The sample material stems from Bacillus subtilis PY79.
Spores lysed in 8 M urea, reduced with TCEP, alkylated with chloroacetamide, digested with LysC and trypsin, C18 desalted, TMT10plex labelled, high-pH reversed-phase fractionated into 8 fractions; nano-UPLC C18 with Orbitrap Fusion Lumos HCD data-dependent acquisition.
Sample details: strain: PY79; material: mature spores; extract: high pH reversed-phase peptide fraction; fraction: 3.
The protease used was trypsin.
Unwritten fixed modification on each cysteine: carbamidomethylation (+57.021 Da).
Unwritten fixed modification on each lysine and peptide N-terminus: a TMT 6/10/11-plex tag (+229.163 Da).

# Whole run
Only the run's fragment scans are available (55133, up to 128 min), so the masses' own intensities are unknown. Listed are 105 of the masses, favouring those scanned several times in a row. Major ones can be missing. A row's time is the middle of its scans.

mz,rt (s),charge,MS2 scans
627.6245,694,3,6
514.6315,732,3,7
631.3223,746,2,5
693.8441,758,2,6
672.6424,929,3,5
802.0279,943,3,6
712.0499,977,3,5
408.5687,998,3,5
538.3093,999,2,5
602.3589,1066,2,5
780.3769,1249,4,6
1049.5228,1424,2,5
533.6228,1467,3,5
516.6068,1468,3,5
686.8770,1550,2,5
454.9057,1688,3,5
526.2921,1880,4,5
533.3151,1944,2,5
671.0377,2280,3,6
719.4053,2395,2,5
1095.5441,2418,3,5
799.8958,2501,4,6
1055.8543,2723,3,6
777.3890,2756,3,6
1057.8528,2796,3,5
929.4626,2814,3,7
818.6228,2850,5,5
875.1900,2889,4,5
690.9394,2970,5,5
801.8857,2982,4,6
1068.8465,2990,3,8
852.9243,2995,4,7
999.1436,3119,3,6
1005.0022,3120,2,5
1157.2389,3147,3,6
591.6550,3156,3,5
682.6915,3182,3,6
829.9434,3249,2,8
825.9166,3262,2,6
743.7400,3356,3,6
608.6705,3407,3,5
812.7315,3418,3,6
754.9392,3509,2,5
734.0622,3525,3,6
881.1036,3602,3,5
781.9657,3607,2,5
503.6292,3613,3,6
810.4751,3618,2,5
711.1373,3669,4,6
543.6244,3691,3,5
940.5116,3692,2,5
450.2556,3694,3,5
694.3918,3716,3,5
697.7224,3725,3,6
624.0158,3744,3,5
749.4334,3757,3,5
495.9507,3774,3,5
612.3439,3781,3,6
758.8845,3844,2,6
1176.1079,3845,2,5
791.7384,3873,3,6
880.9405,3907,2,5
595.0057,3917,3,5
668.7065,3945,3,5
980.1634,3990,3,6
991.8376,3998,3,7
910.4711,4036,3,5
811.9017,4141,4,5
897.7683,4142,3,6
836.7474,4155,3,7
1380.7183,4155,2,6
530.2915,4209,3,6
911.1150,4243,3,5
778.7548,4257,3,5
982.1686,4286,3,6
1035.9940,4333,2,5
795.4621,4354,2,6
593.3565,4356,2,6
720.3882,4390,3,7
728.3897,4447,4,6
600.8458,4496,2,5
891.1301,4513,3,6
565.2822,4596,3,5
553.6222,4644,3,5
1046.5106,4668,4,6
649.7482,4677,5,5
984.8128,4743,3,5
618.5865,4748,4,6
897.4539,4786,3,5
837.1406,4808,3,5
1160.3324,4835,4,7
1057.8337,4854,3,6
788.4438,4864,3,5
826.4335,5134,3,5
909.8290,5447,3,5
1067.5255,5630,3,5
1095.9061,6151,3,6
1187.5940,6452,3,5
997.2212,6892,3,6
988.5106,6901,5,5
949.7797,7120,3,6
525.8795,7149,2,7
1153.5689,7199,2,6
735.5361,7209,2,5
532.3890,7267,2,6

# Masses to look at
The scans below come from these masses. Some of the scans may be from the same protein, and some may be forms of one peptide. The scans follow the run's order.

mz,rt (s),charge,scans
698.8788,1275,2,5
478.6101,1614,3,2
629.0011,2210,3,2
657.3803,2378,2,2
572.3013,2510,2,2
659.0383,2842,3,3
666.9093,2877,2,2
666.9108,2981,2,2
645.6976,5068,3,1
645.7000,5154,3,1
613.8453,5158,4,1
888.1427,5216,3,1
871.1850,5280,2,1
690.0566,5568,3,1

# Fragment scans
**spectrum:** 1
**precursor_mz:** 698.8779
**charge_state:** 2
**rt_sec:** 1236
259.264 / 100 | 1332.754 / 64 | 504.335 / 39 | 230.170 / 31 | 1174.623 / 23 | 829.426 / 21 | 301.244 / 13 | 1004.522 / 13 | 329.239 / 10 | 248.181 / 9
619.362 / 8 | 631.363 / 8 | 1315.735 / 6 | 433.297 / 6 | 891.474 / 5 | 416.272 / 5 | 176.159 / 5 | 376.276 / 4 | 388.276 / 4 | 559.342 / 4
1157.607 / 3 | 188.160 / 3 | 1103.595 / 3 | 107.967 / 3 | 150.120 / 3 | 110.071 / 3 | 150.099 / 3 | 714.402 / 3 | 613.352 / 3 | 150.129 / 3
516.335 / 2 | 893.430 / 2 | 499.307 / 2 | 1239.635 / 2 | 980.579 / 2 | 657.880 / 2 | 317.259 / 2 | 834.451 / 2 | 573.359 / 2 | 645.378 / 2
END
Peak identities: 230.170 is cleaved tag; 301.244 is a1; 329.239 is b1; 376.276 is y1; 388.276 is a2; 416.272 is b2; 433.297 is y2; 499.307 is b3-CH4SO; 504.335 is y3; 613.352 is b4-CH4SO; 619.362 is y4; 714.402 is b5-CH4SO; 829.426 is b6-CH4SO; 834.451 is y6; 893.430 is b6; 1004.522 is y8-CH4SO
Ranked matches:
#1 VSM(ox)NTN(deam)AGK | confident

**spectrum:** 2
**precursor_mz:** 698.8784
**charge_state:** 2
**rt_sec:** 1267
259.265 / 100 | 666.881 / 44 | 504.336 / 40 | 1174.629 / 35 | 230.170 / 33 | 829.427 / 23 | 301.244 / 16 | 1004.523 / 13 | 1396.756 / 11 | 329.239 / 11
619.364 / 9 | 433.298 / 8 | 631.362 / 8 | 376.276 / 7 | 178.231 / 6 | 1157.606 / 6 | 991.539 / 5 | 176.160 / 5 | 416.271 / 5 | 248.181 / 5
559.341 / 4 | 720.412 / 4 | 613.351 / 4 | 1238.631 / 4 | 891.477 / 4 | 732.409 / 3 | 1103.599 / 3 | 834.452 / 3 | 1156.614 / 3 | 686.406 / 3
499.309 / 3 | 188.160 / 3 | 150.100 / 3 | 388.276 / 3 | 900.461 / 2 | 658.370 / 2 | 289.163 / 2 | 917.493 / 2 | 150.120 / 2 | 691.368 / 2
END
Same precursor as scan 1. Recurring here: scan 1's b1, b2, y1, y2, y3, y4 and y6.
Peak identities: 230.170 is cleaved tag; 301.244 is a1; 329.239 is b1; 376.276 is y1; 388.276 is a2; 416.271 is b2; 433.298 is y2; 499.309 is b3-CH4SO; 504.336 is y3; 613.351 is b4-CH4SO; 619.364 is y4; 666.881 is precursor-CH4SO++; 720.412 is y5; 829.427 is b6-CH4SO; 834.452 is y6; 900.461 is b7-CH4SO; 917.493 is y7-CH4SO; 1004.523 is y8-CH4SO; 1396.756 is precursor
Ranked matches:
#1 VSM(ox)NTN(deam)AGK | confident

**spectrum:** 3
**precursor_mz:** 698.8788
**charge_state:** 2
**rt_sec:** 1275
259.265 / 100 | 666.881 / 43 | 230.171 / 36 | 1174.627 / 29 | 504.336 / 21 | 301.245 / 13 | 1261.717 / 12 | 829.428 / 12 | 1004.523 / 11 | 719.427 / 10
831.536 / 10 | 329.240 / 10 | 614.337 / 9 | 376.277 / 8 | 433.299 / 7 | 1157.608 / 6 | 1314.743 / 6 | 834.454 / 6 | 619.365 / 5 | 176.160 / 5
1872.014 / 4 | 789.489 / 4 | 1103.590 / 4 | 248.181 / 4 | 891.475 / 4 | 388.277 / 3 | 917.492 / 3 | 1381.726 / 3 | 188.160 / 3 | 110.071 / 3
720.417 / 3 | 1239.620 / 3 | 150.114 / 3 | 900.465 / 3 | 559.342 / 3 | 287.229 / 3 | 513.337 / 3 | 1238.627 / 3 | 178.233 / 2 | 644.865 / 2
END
The same precursor as scan 2 and at about the same time. Recurring here: scan 2's b1, y1, y2, y3, y4, y5 and y6.
Peak identities: 230.171 is cleaved tag; 301.245 is a1; 329.240 is b1; 376.277 is y1; 388.277 is a2; 433.299 is y2; 504.336 is y3; 619.365 is y4; 666.881 is precursor-CH4SO++; 720.417 is y5; 829.428 is b6-CH4SO; 834.454 is y6; 900.465 is b7-CH4SO; 917.492 is y7-CH4SO; 1004.523 is y8-CH4SO
Ranked matches:
#1 VSM(ox)NTN(deam)AGK | probable
#2 VSM(ox)N(deam)TNAGK | unlikely
Localization is not certain.

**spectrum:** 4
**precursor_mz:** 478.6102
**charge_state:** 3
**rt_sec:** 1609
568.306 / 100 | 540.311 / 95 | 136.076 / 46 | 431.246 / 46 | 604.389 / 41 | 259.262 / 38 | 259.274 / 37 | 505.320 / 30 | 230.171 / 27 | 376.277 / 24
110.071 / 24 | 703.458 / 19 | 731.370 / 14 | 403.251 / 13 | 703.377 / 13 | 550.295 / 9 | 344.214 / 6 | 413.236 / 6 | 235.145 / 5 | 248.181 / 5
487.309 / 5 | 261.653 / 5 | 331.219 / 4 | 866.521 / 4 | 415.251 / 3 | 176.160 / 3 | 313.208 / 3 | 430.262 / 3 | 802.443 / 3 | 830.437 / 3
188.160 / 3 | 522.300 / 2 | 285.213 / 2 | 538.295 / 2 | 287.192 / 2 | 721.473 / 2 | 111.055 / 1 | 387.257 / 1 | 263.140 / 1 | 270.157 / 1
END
Peak identities: 110.071 is immonium H; 136.076 is immonium Y; 230.171 is cleaved tag; 235.145 is int YV-CO; 263.140 is int YV; 287.192 is b1; 344.214 is b2; 376.277 is y1; 403.251 is a3; 413.236 is b3-H2O; 431.246 is b3; 487.309 is y2-H2O; 505.320 is y2; 540.311 is a4; 550.295 is b4-H2O; 568.306 is b4; 604.389 is y3; 703.377 is a5; 703.458 is y4; 731.370 is b5; 802.443 is a6; 830.437 is b6; 866.521 is y5
Ranked matches:
#1 GGSHYVVEK | confident

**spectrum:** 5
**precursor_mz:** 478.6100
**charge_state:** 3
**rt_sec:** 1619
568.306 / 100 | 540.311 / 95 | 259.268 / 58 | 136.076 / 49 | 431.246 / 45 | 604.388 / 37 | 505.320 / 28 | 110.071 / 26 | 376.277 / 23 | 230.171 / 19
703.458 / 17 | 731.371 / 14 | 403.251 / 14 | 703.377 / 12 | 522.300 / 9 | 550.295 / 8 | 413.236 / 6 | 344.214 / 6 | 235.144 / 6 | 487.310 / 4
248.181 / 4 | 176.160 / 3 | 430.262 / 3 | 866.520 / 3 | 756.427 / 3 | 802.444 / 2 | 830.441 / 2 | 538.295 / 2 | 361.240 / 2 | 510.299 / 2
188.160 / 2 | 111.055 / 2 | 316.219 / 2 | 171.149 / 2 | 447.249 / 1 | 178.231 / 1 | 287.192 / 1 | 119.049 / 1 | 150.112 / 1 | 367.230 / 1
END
Same precursor as scan 4 and at about the same time. The peaks in common include that scan's b4, b5, b6, y1, y2, y3, y4 and y5.
Peak identities: 110.071 is immonium H; 136.076 is immonium Y; 230.171 is cleaved tag; 287.192 is b1; 316.219 is a2; 344.214 is b2; 376.277 is y1; 403.251 is a3; 413.236 is b3-H2O; 431.246 is b3; 487.310 is y2-H2O; 505.320 is y2; 540.311 is a4; 550.295 is b4-H2O; 568.306 is b4; 604.388 is y3; 703.377 is a5; 703.458 is y4; 731.371 is b5; 802.444 is a6; 830.441 is b6; 866.520 is y5
Ranked matches:
#1 GGSHYVVEK | confident

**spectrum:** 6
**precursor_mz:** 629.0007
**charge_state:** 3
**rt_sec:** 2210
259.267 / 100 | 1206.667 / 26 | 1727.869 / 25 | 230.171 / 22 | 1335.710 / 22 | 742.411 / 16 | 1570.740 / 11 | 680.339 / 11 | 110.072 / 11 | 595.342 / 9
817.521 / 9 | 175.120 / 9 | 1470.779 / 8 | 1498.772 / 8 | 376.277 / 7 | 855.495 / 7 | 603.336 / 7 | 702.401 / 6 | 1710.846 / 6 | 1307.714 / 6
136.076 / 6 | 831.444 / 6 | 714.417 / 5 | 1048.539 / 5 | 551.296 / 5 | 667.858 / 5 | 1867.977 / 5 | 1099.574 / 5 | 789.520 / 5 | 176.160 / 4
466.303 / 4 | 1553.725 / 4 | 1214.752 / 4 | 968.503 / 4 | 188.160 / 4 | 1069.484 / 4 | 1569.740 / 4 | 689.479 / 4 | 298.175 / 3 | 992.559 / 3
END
Peak identities: 136.076 is immonium Y; 175.120 is y1; 230.171 is cleaved tag; 551.296 is y4; 603.336 is b6++; 667.858 is b7++; 680.339 is y5; 789.520 is a3; 817.521 is b3
Ranked matches:
#1 TKELCDEYVNR | probable

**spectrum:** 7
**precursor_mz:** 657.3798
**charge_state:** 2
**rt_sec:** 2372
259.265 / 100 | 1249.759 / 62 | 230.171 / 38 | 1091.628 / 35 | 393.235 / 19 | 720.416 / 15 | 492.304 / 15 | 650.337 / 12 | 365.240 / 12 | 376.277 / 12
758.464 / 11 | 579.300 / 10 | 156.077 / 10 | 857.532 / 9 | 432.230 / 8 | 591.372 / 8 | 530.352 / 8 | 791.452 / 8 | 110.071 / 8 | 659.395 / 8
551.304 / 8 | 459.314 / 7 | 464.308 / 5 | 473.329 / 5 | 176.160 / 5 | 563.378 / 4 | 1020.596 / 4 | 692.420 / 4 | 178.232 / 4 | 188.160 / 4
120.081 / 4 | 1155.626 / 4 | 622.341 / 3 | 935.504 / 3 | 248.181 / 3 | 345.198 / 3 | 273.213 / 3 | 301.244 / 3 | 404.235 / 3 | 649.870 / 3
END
Peak identities: 230.171 is cleaved tag; 365.240 is a1; 376.277 is y1; 393.235 is b1; 459.314 is y2-CH4SO; 464.308 is a2; 492.304 is b2; 530.352 is y3-CH4SO; 563.378 is a3; 591.372 is b3; 659.395 is y4-CH4SO; 692.420 is a4; 720.416 is b4; 758.464 is y5-CH4SO; 791.452 is b5; 857.532 is y6-CH4SO
Ranked matches:
#1 YVVEAM(ox)K | probable

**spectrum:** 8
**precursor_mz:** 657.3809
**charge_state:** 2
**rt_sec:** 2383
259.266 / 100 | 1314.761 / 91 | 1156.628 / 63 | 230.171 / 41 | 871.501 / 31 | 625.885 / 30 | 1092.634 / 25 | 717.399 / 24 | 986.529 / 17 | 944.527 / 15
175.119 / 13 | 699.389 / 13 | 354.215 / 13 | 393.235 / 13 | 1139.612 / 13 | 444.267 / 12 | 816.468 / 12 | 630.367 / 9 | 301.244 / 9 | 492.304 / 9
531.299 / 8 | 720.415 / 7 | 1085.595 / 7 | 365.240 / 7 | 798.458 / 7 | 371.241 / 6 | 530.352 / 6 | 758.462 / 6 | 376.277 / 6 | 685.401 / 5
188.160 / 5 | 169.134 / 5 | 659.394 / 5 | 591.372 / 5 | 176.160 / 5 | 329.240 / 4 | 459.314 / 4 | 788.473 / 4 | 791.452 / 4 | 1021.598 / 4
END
The same precursor as scan 7 and at about the same time. Recurring here: that scan's b1, b2, b3, b4, b5 and y1.
Peak identities: 230.171 is cleaved tag; 365.240 is a1; 376.277 is y1; 393.235 is b1; 459.314 is y2-CH4SO; 492.304 is b2; 530.352 is y3-CH4SO; 591.372 is b3; 659.394 is y4-CH4SO; 720.415 is b4; 758.462 is y5-CH4SO; 791.452 is b5
Ranked matches:
#1 YVVEAM(ox)K | probable

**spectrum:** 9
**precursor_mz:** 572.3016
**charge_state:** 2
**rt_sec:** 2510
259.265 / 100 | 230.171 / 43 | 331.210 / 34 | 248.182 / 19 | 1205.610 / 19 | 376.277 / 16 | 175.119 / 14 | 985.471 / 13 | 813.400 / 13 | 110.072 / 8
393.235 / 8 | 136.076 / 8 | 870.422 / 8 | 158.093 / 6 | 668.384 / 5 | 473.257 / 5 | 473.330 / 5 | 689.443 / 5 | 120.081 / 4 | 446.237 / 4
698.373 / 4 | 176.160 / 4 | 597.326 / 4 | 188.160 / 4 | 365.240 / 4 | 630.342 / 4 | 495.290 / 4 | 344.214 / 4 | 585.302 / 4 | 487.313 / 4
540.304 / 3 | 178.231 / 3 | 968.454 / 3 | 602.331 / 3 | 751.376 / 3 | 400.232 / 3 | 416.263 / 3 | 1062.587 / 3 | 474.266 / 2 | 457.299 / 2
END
Peak identities: 120.081 is immonium F; 136.076 is immonium Y; 158.093 is y1-NH3; 175.119 is y1; 230.171 is cleaved tag; 331.210 is y3; 365.240 is a1; 393.235 is b1; 446.237 is y4; 540.304 is b2; 597.326 is b3; 698.373 is b4; 751.376 is y7; 813.400 is b5; 870.422 is b6
Ranked matches:
#1 YFGTDGVR | confident

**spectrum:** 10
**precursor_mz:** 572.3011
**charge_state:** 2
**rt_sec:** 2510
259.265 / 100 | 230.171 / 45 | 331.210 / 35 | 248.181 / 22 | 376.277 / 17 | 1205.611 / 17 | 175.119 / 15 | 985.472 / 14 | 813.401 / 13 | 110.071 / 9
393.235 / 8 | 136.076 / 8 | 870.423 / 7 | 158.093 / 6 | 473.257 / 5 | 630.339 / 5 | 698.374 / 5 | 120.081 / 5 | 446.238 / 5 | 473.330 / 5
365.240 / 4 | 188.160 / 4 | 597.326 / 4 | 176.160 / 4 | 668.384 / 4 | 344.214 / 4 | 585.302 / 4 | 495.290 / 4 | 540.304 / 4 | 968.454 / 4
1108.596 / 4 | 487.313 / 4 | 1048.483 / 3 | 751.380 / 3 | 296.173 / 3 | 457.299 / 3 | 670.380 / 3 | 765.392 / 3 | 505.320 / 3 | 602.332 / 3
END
The same precursor as scan 9 and at about the same time. The peaks in common include scan 9's b3, b4, b5, b6, y1, y3, y4 and y7.
Peak identities: 120.081 is immonium F; 136.076 is immonium Y; 158.093 is y1-NH3; 175.119 is y1; 230.171 is cleaved tag; 331.210 is y3; 365.240 is a1; 393.235 is b1; 446.238 is y4; 540.304 is b2; 597.326 is b3; 670.380 is a4; 698.374 is b4; 751.380 is y7; 813.401 is b5; 870.423 is b6
Ranked matches:
#1 YFGTDGVR | confident

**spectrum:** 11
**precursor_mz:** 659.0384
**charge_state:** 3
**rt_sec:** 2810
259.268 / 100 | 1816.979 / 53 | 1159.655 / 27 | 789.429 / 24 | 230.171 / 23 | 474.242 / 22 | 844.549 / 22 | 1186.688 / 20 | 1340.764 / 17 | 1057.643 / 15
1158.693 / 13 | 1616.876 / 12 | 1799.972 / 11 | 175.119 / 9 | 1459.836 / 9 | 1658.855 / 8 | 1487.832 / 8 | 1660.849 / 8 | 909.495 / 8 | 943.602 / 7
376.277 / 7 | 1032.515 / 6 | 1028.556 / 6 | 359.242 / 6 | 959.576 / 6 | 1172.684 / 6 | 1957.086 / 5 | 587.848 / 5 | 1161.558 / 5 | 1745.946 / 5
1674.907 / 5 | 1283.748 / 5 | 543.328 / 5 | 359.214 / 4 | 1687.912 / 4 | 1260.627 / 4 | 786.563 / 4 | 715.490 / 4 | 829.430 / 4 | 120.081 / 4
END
Peak identities: 120.081 is immonium F; 175.119 is y1; 230.171 is cleaved tag; 359.242 is y3; 715.490 is b3; 789.429 is y7; 943.602 is b5; 1032.515 is y9; 1057.643 is b6; 1158.693 is a7; 1161.558 is y10; 1186.688 is b7; 1260.627 is y11; 1283.748 is b8; 1340.764 is b9; 1459.836 is a10; 1487.832 is b10; 1616.876 is b11; 1674.907 is y13; 1687.912 is b12
Ranked matches:
#1 AGKVENEPGFEAIR | confident

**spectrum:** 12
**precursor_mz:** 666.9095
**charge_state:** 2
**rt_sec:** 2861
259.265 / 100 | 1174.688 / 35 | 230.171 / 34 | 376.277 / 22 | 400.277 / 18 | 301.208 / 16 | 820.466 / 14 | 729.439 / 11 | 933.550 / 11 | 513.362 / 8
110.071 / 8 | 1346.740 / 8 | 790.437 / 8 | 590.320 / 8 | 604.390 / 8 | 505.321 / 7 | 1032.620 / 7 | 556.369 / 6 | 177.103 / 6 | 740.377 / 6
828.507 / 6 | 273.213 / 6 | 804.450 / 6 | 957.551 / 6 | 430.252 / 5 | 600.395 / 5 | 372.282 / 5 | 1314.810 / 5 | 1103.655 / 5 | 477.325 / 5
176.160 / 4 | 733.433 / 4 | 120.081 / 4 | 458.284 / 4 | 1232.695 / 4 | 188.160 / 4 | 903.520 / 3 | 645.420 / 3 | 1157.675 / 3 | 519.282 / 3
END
Peak identities: 230.171 is cleaved tag; 273.213 is a1; 301.208 is b1; 372.282 is a2; 376.277 is y1; 400.277 is b2; 505.321 is y2; 513.362 is b3; 600.395 is b4; 604.390 is y3; 729.439 is b5; 733.433 is y4; 820.466 is y5; 828.507 is b6; 933.550 is y6; 957.551 is b7; 1032.620 is y7
Ranked matches:
#1 AVISEVEK | confident

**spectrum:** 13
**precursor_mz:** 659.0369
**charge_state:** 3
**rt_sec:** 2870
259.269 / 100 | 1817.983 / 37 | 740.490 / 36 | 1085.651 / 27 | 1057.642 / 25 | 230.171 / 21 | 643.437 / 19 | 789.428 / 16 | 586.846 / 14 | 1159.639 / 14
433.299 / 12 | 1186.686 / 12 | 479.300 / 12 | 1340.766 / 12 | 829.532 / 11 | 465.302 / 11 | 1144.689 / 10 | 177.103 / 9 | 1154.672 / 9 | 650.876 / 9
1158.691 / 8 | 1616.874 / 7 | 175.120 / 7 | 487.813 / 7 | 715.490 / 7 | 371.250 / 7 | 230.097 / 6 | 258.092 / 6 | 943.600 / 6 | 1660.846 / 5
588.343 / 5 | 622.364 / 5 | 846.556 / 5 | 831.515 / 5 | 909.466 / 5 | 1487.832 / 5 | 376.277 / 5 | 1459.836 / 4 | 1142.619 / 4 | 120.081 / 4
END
The same precursor as scan 11. Recurring here: that scan's b5, b6, b7, b9, b10, b11, y1 and y7.
Peak identities: 120.081 is immonium F; 175.120 is y1; 230.171 is cleaved tag; 715.490 is b3; 789.428 is y7; 943.600 is b5; 1057.642 is b6; 1158.691 is a7; 1186.686 is b7; 1340.766 is b9; 1459.836 is a10; 1487.832 is b10; 1616.874 is b11
Ranked matches:
#1 AGKVENEPGFEAIR | confident

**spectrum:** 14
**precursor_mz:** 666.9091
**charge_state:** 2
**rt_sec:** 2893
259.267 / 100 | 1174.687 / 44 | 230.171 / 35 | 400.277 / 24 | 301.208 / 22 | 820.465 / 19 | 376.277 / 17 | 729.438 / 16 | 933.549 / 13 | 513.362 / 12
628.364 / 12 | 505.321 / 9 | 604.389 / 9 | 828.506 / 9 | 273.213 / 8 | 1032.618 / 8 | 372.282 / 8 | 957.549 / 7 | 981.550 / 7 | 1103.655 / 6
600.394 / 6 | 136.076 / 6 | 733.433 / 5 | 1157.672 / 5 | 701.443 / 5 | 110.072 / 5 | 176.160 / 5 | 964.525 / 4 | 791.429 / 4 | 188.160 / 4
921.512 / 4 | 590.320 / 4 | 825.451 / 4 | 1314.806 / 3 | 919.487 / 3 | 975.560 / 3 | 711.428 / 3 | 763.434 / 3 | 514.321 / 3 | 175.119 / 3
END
Same precursor as scan 12. Shared peaks include scan 12's b7, y1, y2, y3, y4, y5, y6 and y7.
Peak identities: 230.171 is cleaved tag; 273.213 is a1; 301.208 is b1; 372.282 is a2; 376.277 is y1; 400.277 is b2; 505.321 is y2; 513.362 is b3; 600.394 is b4; 604.389 is y3; 701.443 is a5; 711.428 is b5-H2O; 729.438 is b5; 733.433 is y4; 820.465 is y5; 828.506 is b6; 933.549 is y6; 957.549 is b7; 1032.618 is y7
Ranked matches:
#1 AVISEVEK | confident
Probable second peptide in the scan: VGGANYQVPVEVRPER/3 at m/z 667.04, with 175.119 is y1; 514.321 is b4; 628.364 is b5; 791.429 is b6; 919.487 is b7; 981.550 is y8

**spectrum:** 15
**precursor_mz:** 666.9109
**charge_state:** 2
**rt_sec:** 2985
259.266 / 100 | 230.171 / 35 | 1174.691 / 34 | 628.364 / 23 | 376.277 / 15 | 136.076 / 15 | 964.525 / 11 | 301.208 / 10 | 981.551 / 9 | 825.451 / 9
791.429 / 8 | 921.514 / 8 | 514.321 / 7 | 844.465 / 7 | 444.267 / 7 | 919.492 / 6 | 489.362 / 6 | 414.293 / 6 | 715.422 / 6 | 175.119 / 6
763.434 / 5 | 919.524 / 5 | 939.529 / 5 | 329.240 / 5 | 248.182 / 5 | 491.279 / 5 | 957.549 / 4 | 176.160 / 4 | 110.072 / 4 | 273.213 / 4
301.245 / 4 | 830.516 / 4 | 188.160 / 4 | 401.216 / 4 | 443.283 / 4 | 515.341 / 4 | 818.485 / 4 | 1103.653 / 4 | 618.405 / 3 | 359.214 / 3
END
Peak identities: 230.171 is cleaved tag; 273.213 is a1; 301.208 is b1; 376.277 is y1; 414.293 is b2; 489.362 is y2; 515.341 is b3; 618.405 is y3; 715.422 is b5; 818.485 is y5; 844.465 is b6; 957.549 is b7
Ranked matches:
#1 AITAEELK | confident
Probable second peptide in the scan: VGGANYQVPVEVRPER/3 at m/z 667.03, with 175.119 is y1; 401.216 is y3; 443.283 is b3; 514.321 is b4; 628.364 is b5; 791.429 is b6; 919.492 is b7; 981.551 is y8

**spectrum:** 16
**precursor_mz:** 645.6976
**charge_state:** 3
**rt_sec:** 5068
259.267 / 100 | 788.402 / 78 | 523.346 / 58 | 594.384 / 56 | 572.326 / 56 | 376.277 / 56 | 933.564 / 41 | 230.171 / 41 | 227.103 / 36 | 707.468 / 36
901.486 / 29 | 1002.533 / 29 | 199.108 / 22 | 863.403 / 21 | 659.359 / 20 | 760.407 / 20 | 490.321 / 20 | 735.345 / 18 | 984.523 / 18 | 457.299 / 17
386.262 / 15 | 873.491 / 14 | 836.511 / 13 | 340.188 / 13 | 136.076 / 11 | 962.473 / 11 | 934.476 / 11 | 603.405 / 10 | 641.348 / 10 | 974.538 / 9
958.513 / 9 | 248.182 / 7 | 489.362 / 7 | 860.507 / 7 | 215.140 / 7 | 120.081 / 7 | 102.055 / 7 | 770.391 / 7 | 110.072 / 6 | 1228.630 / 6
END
Peak identities: 102.055 is immonium E; 120.081 is immonium F; 199.108 is int TP; 215.140 is int LT; 227.103 is int PE; 230.171 is cleaved tag; 340.188 is int PEL; 376.277 is y1; 386.262 is b2; 457.299 is b3; 523.346 is y2; 572.326 is b4; 594.384 is y3; 641.348 is b5-H2O; 659.359 is b5; 707.468 is y4; 760.407 is a6; 770.391 is b6-H2O; 788.402 is b6; 836.511 is y5; 873.491 is a7; 901.486 is b7; 933.564 is y6; 974.538 is a8; 984.523 is b8-H2O; 1002.533 is b8; 1228.630 is b10
Ranked matches:
#1 GVAN(deam)SELTPELAFK | confident

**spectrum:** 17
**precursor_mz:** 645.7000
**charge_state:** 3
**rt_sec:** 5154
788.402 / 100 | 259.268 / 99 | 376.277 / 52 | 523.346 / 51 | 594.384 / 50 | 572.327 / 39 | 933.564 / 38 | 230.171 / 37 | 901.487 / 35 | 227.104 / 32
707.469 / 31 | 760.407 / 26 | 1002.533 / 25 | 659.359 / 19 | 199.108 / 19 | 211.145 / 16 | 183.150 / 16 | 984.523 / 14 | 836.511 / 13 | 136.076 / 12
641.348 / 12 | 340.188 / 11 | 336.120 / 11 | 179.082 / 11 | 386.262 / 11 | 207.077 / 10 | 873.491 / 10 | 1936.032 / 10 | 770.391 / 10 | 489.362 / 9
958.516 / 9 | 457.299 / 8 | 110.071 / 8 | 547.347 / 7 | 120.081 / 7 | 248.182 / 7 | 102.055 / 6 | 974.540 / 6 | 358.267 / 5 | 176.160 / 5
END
Same precursor as scan 16. Recurring here: that scan's b7, b8, y1, y2, y3, y4, y5 and y6.
Peak identities: 102.055 is immonium E; 120.081 is immonium F; 199.108 is int TP; 227.104 is int PE; 230.171 is cleaved tag; 340.188 is int PEL; 358.267 is a2; 376.277 is y1; 386.262 is b2; 457.299 is b3; 523.346 is y2; 572.327 is b4; 594.384 is y3; 641.348 is b5-H2O; 659.359 is b5; 707.469 is y4; 760.407 is a6; 770.391 is b6-H2O; 788.402 is b6; 836.511 is y5; 873.491 is a7; 901.487 is b7; 933.564 is y6; 974.540 is a8; 984.523 is b8-H2O; 1002.533 is b8
Ranked matches:
#1 GVAN(deam)SELTPELAFK | confident

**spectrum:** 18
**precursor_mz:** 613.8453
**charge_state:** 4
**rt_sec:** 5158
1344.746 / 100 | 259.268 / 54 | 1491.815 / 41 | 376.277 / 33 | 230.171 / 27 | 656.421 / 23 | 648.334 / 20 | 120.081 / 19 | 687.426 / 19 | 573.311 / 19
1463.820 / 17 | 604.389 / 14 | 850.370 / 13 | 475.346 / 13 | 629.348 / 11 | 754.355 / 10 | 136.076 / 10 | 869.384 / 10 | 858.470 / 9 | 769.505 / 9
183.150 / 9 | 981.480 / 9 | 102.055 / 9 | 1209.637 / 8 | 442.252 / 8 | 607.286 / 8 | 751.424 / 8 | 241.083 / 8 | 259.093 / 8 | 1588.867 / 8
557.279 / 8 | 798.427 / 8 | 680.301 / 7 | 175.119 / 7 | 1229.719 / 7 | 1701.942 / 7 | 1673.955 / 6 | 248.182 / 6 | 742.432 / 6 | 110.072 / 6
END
Peak identities: 102.055 is immonium E; 120.081 is immonium F; 230.171 is cleaved tag; 376.277 is y1; 475.346 is y2; 573.311 is b3; 604.389 is y3; 687.426 is y4-CH4SO; 751.424 is y4; 1229.719 is b7; 1344.746 is b8; 1463.820 is a9; 1491.815 is b9; 1588.867 is b10; 1673.955 is a11; 1701.942 is b11
Ranked matches:
#1 IDDLGEKDFPIM(ox)EVK | confident

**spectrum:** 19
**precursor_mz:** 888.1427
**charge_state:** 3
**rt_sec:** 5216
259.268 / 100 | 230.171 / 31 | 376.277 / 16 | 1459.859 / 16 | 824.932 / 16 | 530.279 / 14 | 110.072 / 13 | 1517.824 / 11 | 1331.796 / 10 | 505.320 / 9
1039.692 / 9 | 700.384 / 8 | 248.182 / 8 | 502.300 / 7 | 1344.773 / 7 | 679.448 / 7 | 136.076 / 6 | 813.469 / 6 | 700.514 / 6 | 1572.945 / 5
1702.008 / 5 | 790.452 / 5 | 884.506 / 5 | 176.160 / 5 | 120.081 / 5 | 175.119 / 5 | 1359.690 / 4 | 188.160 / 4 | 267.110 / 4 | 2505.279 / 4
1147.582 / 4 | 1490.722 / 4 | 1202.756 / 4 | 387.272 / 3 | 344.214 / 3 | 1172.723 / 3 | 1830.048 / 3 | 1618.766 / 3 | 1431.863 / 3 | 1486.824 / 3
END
Peak identities: 120.081 is immonium F; 230.171 is cleaved tag; 344.214 is b1; 376.277 is y1; 505.320 is y2; 530.279 is b3; 700.384 is b5; 790.452 is y5; 813.469 is b6; 884.506 is b7; 1172.723 is y8; 1344.773 is y10
Ranked matches:
#1 NADLGLAFDGDGDRLIAVDEK | possible
#2 NADIGLAFDGDGDRLIAVDEK | possible
The I/L forms fit the peaks equally well.

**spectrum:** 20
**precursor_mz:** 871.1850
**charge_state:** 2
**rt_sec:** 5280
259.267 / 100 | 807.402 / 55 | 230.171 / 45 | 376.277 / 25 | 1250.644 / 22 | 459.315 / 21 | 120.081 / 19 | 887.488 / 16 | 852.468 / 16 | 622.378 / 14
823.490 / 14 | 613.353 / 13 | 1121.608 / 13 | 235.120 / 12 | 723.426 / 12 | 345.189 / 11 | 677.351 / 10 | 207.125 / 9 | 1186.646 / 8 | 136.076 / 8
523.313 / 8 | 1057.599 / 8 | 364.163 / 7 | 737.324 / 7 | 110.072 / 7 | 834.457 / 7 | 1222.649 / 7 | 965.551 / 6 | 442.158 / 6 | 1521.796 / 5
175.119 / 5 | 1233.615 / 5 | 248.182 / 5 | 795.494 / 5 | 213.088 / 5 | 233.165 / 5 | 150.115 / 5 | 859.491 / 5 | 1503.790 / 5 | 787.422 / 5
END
Peak identities: none
Ranked matches: no reliable match

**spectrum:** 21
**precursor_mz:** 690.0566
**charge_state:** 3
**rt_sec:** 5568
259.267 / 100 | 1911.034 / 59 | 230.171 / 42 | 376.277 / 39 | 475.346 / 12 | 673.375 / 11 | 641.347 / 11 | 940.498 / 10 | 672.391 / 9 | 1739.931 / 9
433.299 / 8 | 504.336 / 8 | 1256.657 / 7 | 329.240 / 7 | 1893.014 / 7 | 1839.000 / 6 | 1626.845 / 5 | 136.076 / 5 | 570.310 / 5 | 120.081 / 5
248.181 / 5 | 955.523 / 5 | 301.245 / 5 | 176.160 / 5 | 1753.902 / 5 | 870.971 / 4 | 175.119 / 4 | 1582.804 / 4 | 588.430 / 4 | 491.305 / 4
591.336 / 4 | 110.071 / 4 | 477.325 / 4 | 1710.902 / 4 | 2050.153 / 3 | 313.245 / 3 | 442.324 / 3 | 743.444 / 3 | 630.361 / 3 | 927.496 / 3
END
Peak identities: 230.171 is cleaved tag; 301.245 is a1; 329.240 is b1; 376.277 is y1; 442.324 is b2; 477.325 is y2; 927.496 is y6; 1256.657 is y9; 1626.845 is y13; 1739.931 is y14
Ranked matches:
#1 VIAGLESIEEGEITK and a sodium ion in place of a proton (+21.982 Da), position not fixed by the fragments | possible

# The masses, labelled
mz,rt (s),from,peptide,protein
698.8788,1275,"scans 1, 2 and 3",VSM(ox)NTN(deam)AGK,pbpC
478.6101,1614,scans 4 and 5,GGSHYVVEK,pbpC
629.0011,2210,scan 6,TKELCDEYVNR,glmM
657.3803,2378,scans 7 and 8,YVVEAM(ox)K,glmM
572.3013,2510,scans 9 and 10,YFGTDGVR,glmM
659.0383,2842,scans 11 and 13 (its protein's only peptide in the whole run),AGKVENEPGFEAIR,hmoB (rests on one peptide)
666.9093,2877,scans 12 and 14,AVISEVEK,glmM
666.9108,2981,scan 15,AITAEELK,pbpC
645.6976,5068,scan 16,GVAN(deam)SELTPELAFK,glmM
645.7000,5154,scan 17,GVAN(deam)SELTPELAFK,glmM
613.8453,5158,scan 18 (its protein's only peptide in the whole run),IDDLGEKDFPIM(ox)EVK,sapB (rests on one peptide)
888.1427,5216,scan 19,NADLGLAFDGDGDRLIAVDEK (I or L uncertain),glmM
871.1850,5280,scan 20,unassigned,-
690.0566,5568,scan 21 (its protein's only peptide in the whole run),"VIAGLESIEEGEITK plus a sodium ion in place of a proton (+21.982 Da), site not determined (only a guess)","yfmR, if the peptide is right (rests on one peptide)"

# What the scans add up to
- Scans 1, 2, 3, 4, 5 and 15: 3 peptides of Penicillin-binding protein 3 (pbpC, P42971). These scans cover residues 103-111, 270-277 and 652-660 of its 668 residues.
- Scans 6, 7, 8, 9, 10, 12, 14, 16, 17 and 19: 6 peptides of Phosphoglucosamine mutase (glmM, O34824). These scans cover residues 4-25, 232-252, 310-316, 392-399 and 426-436 of its 448 residues.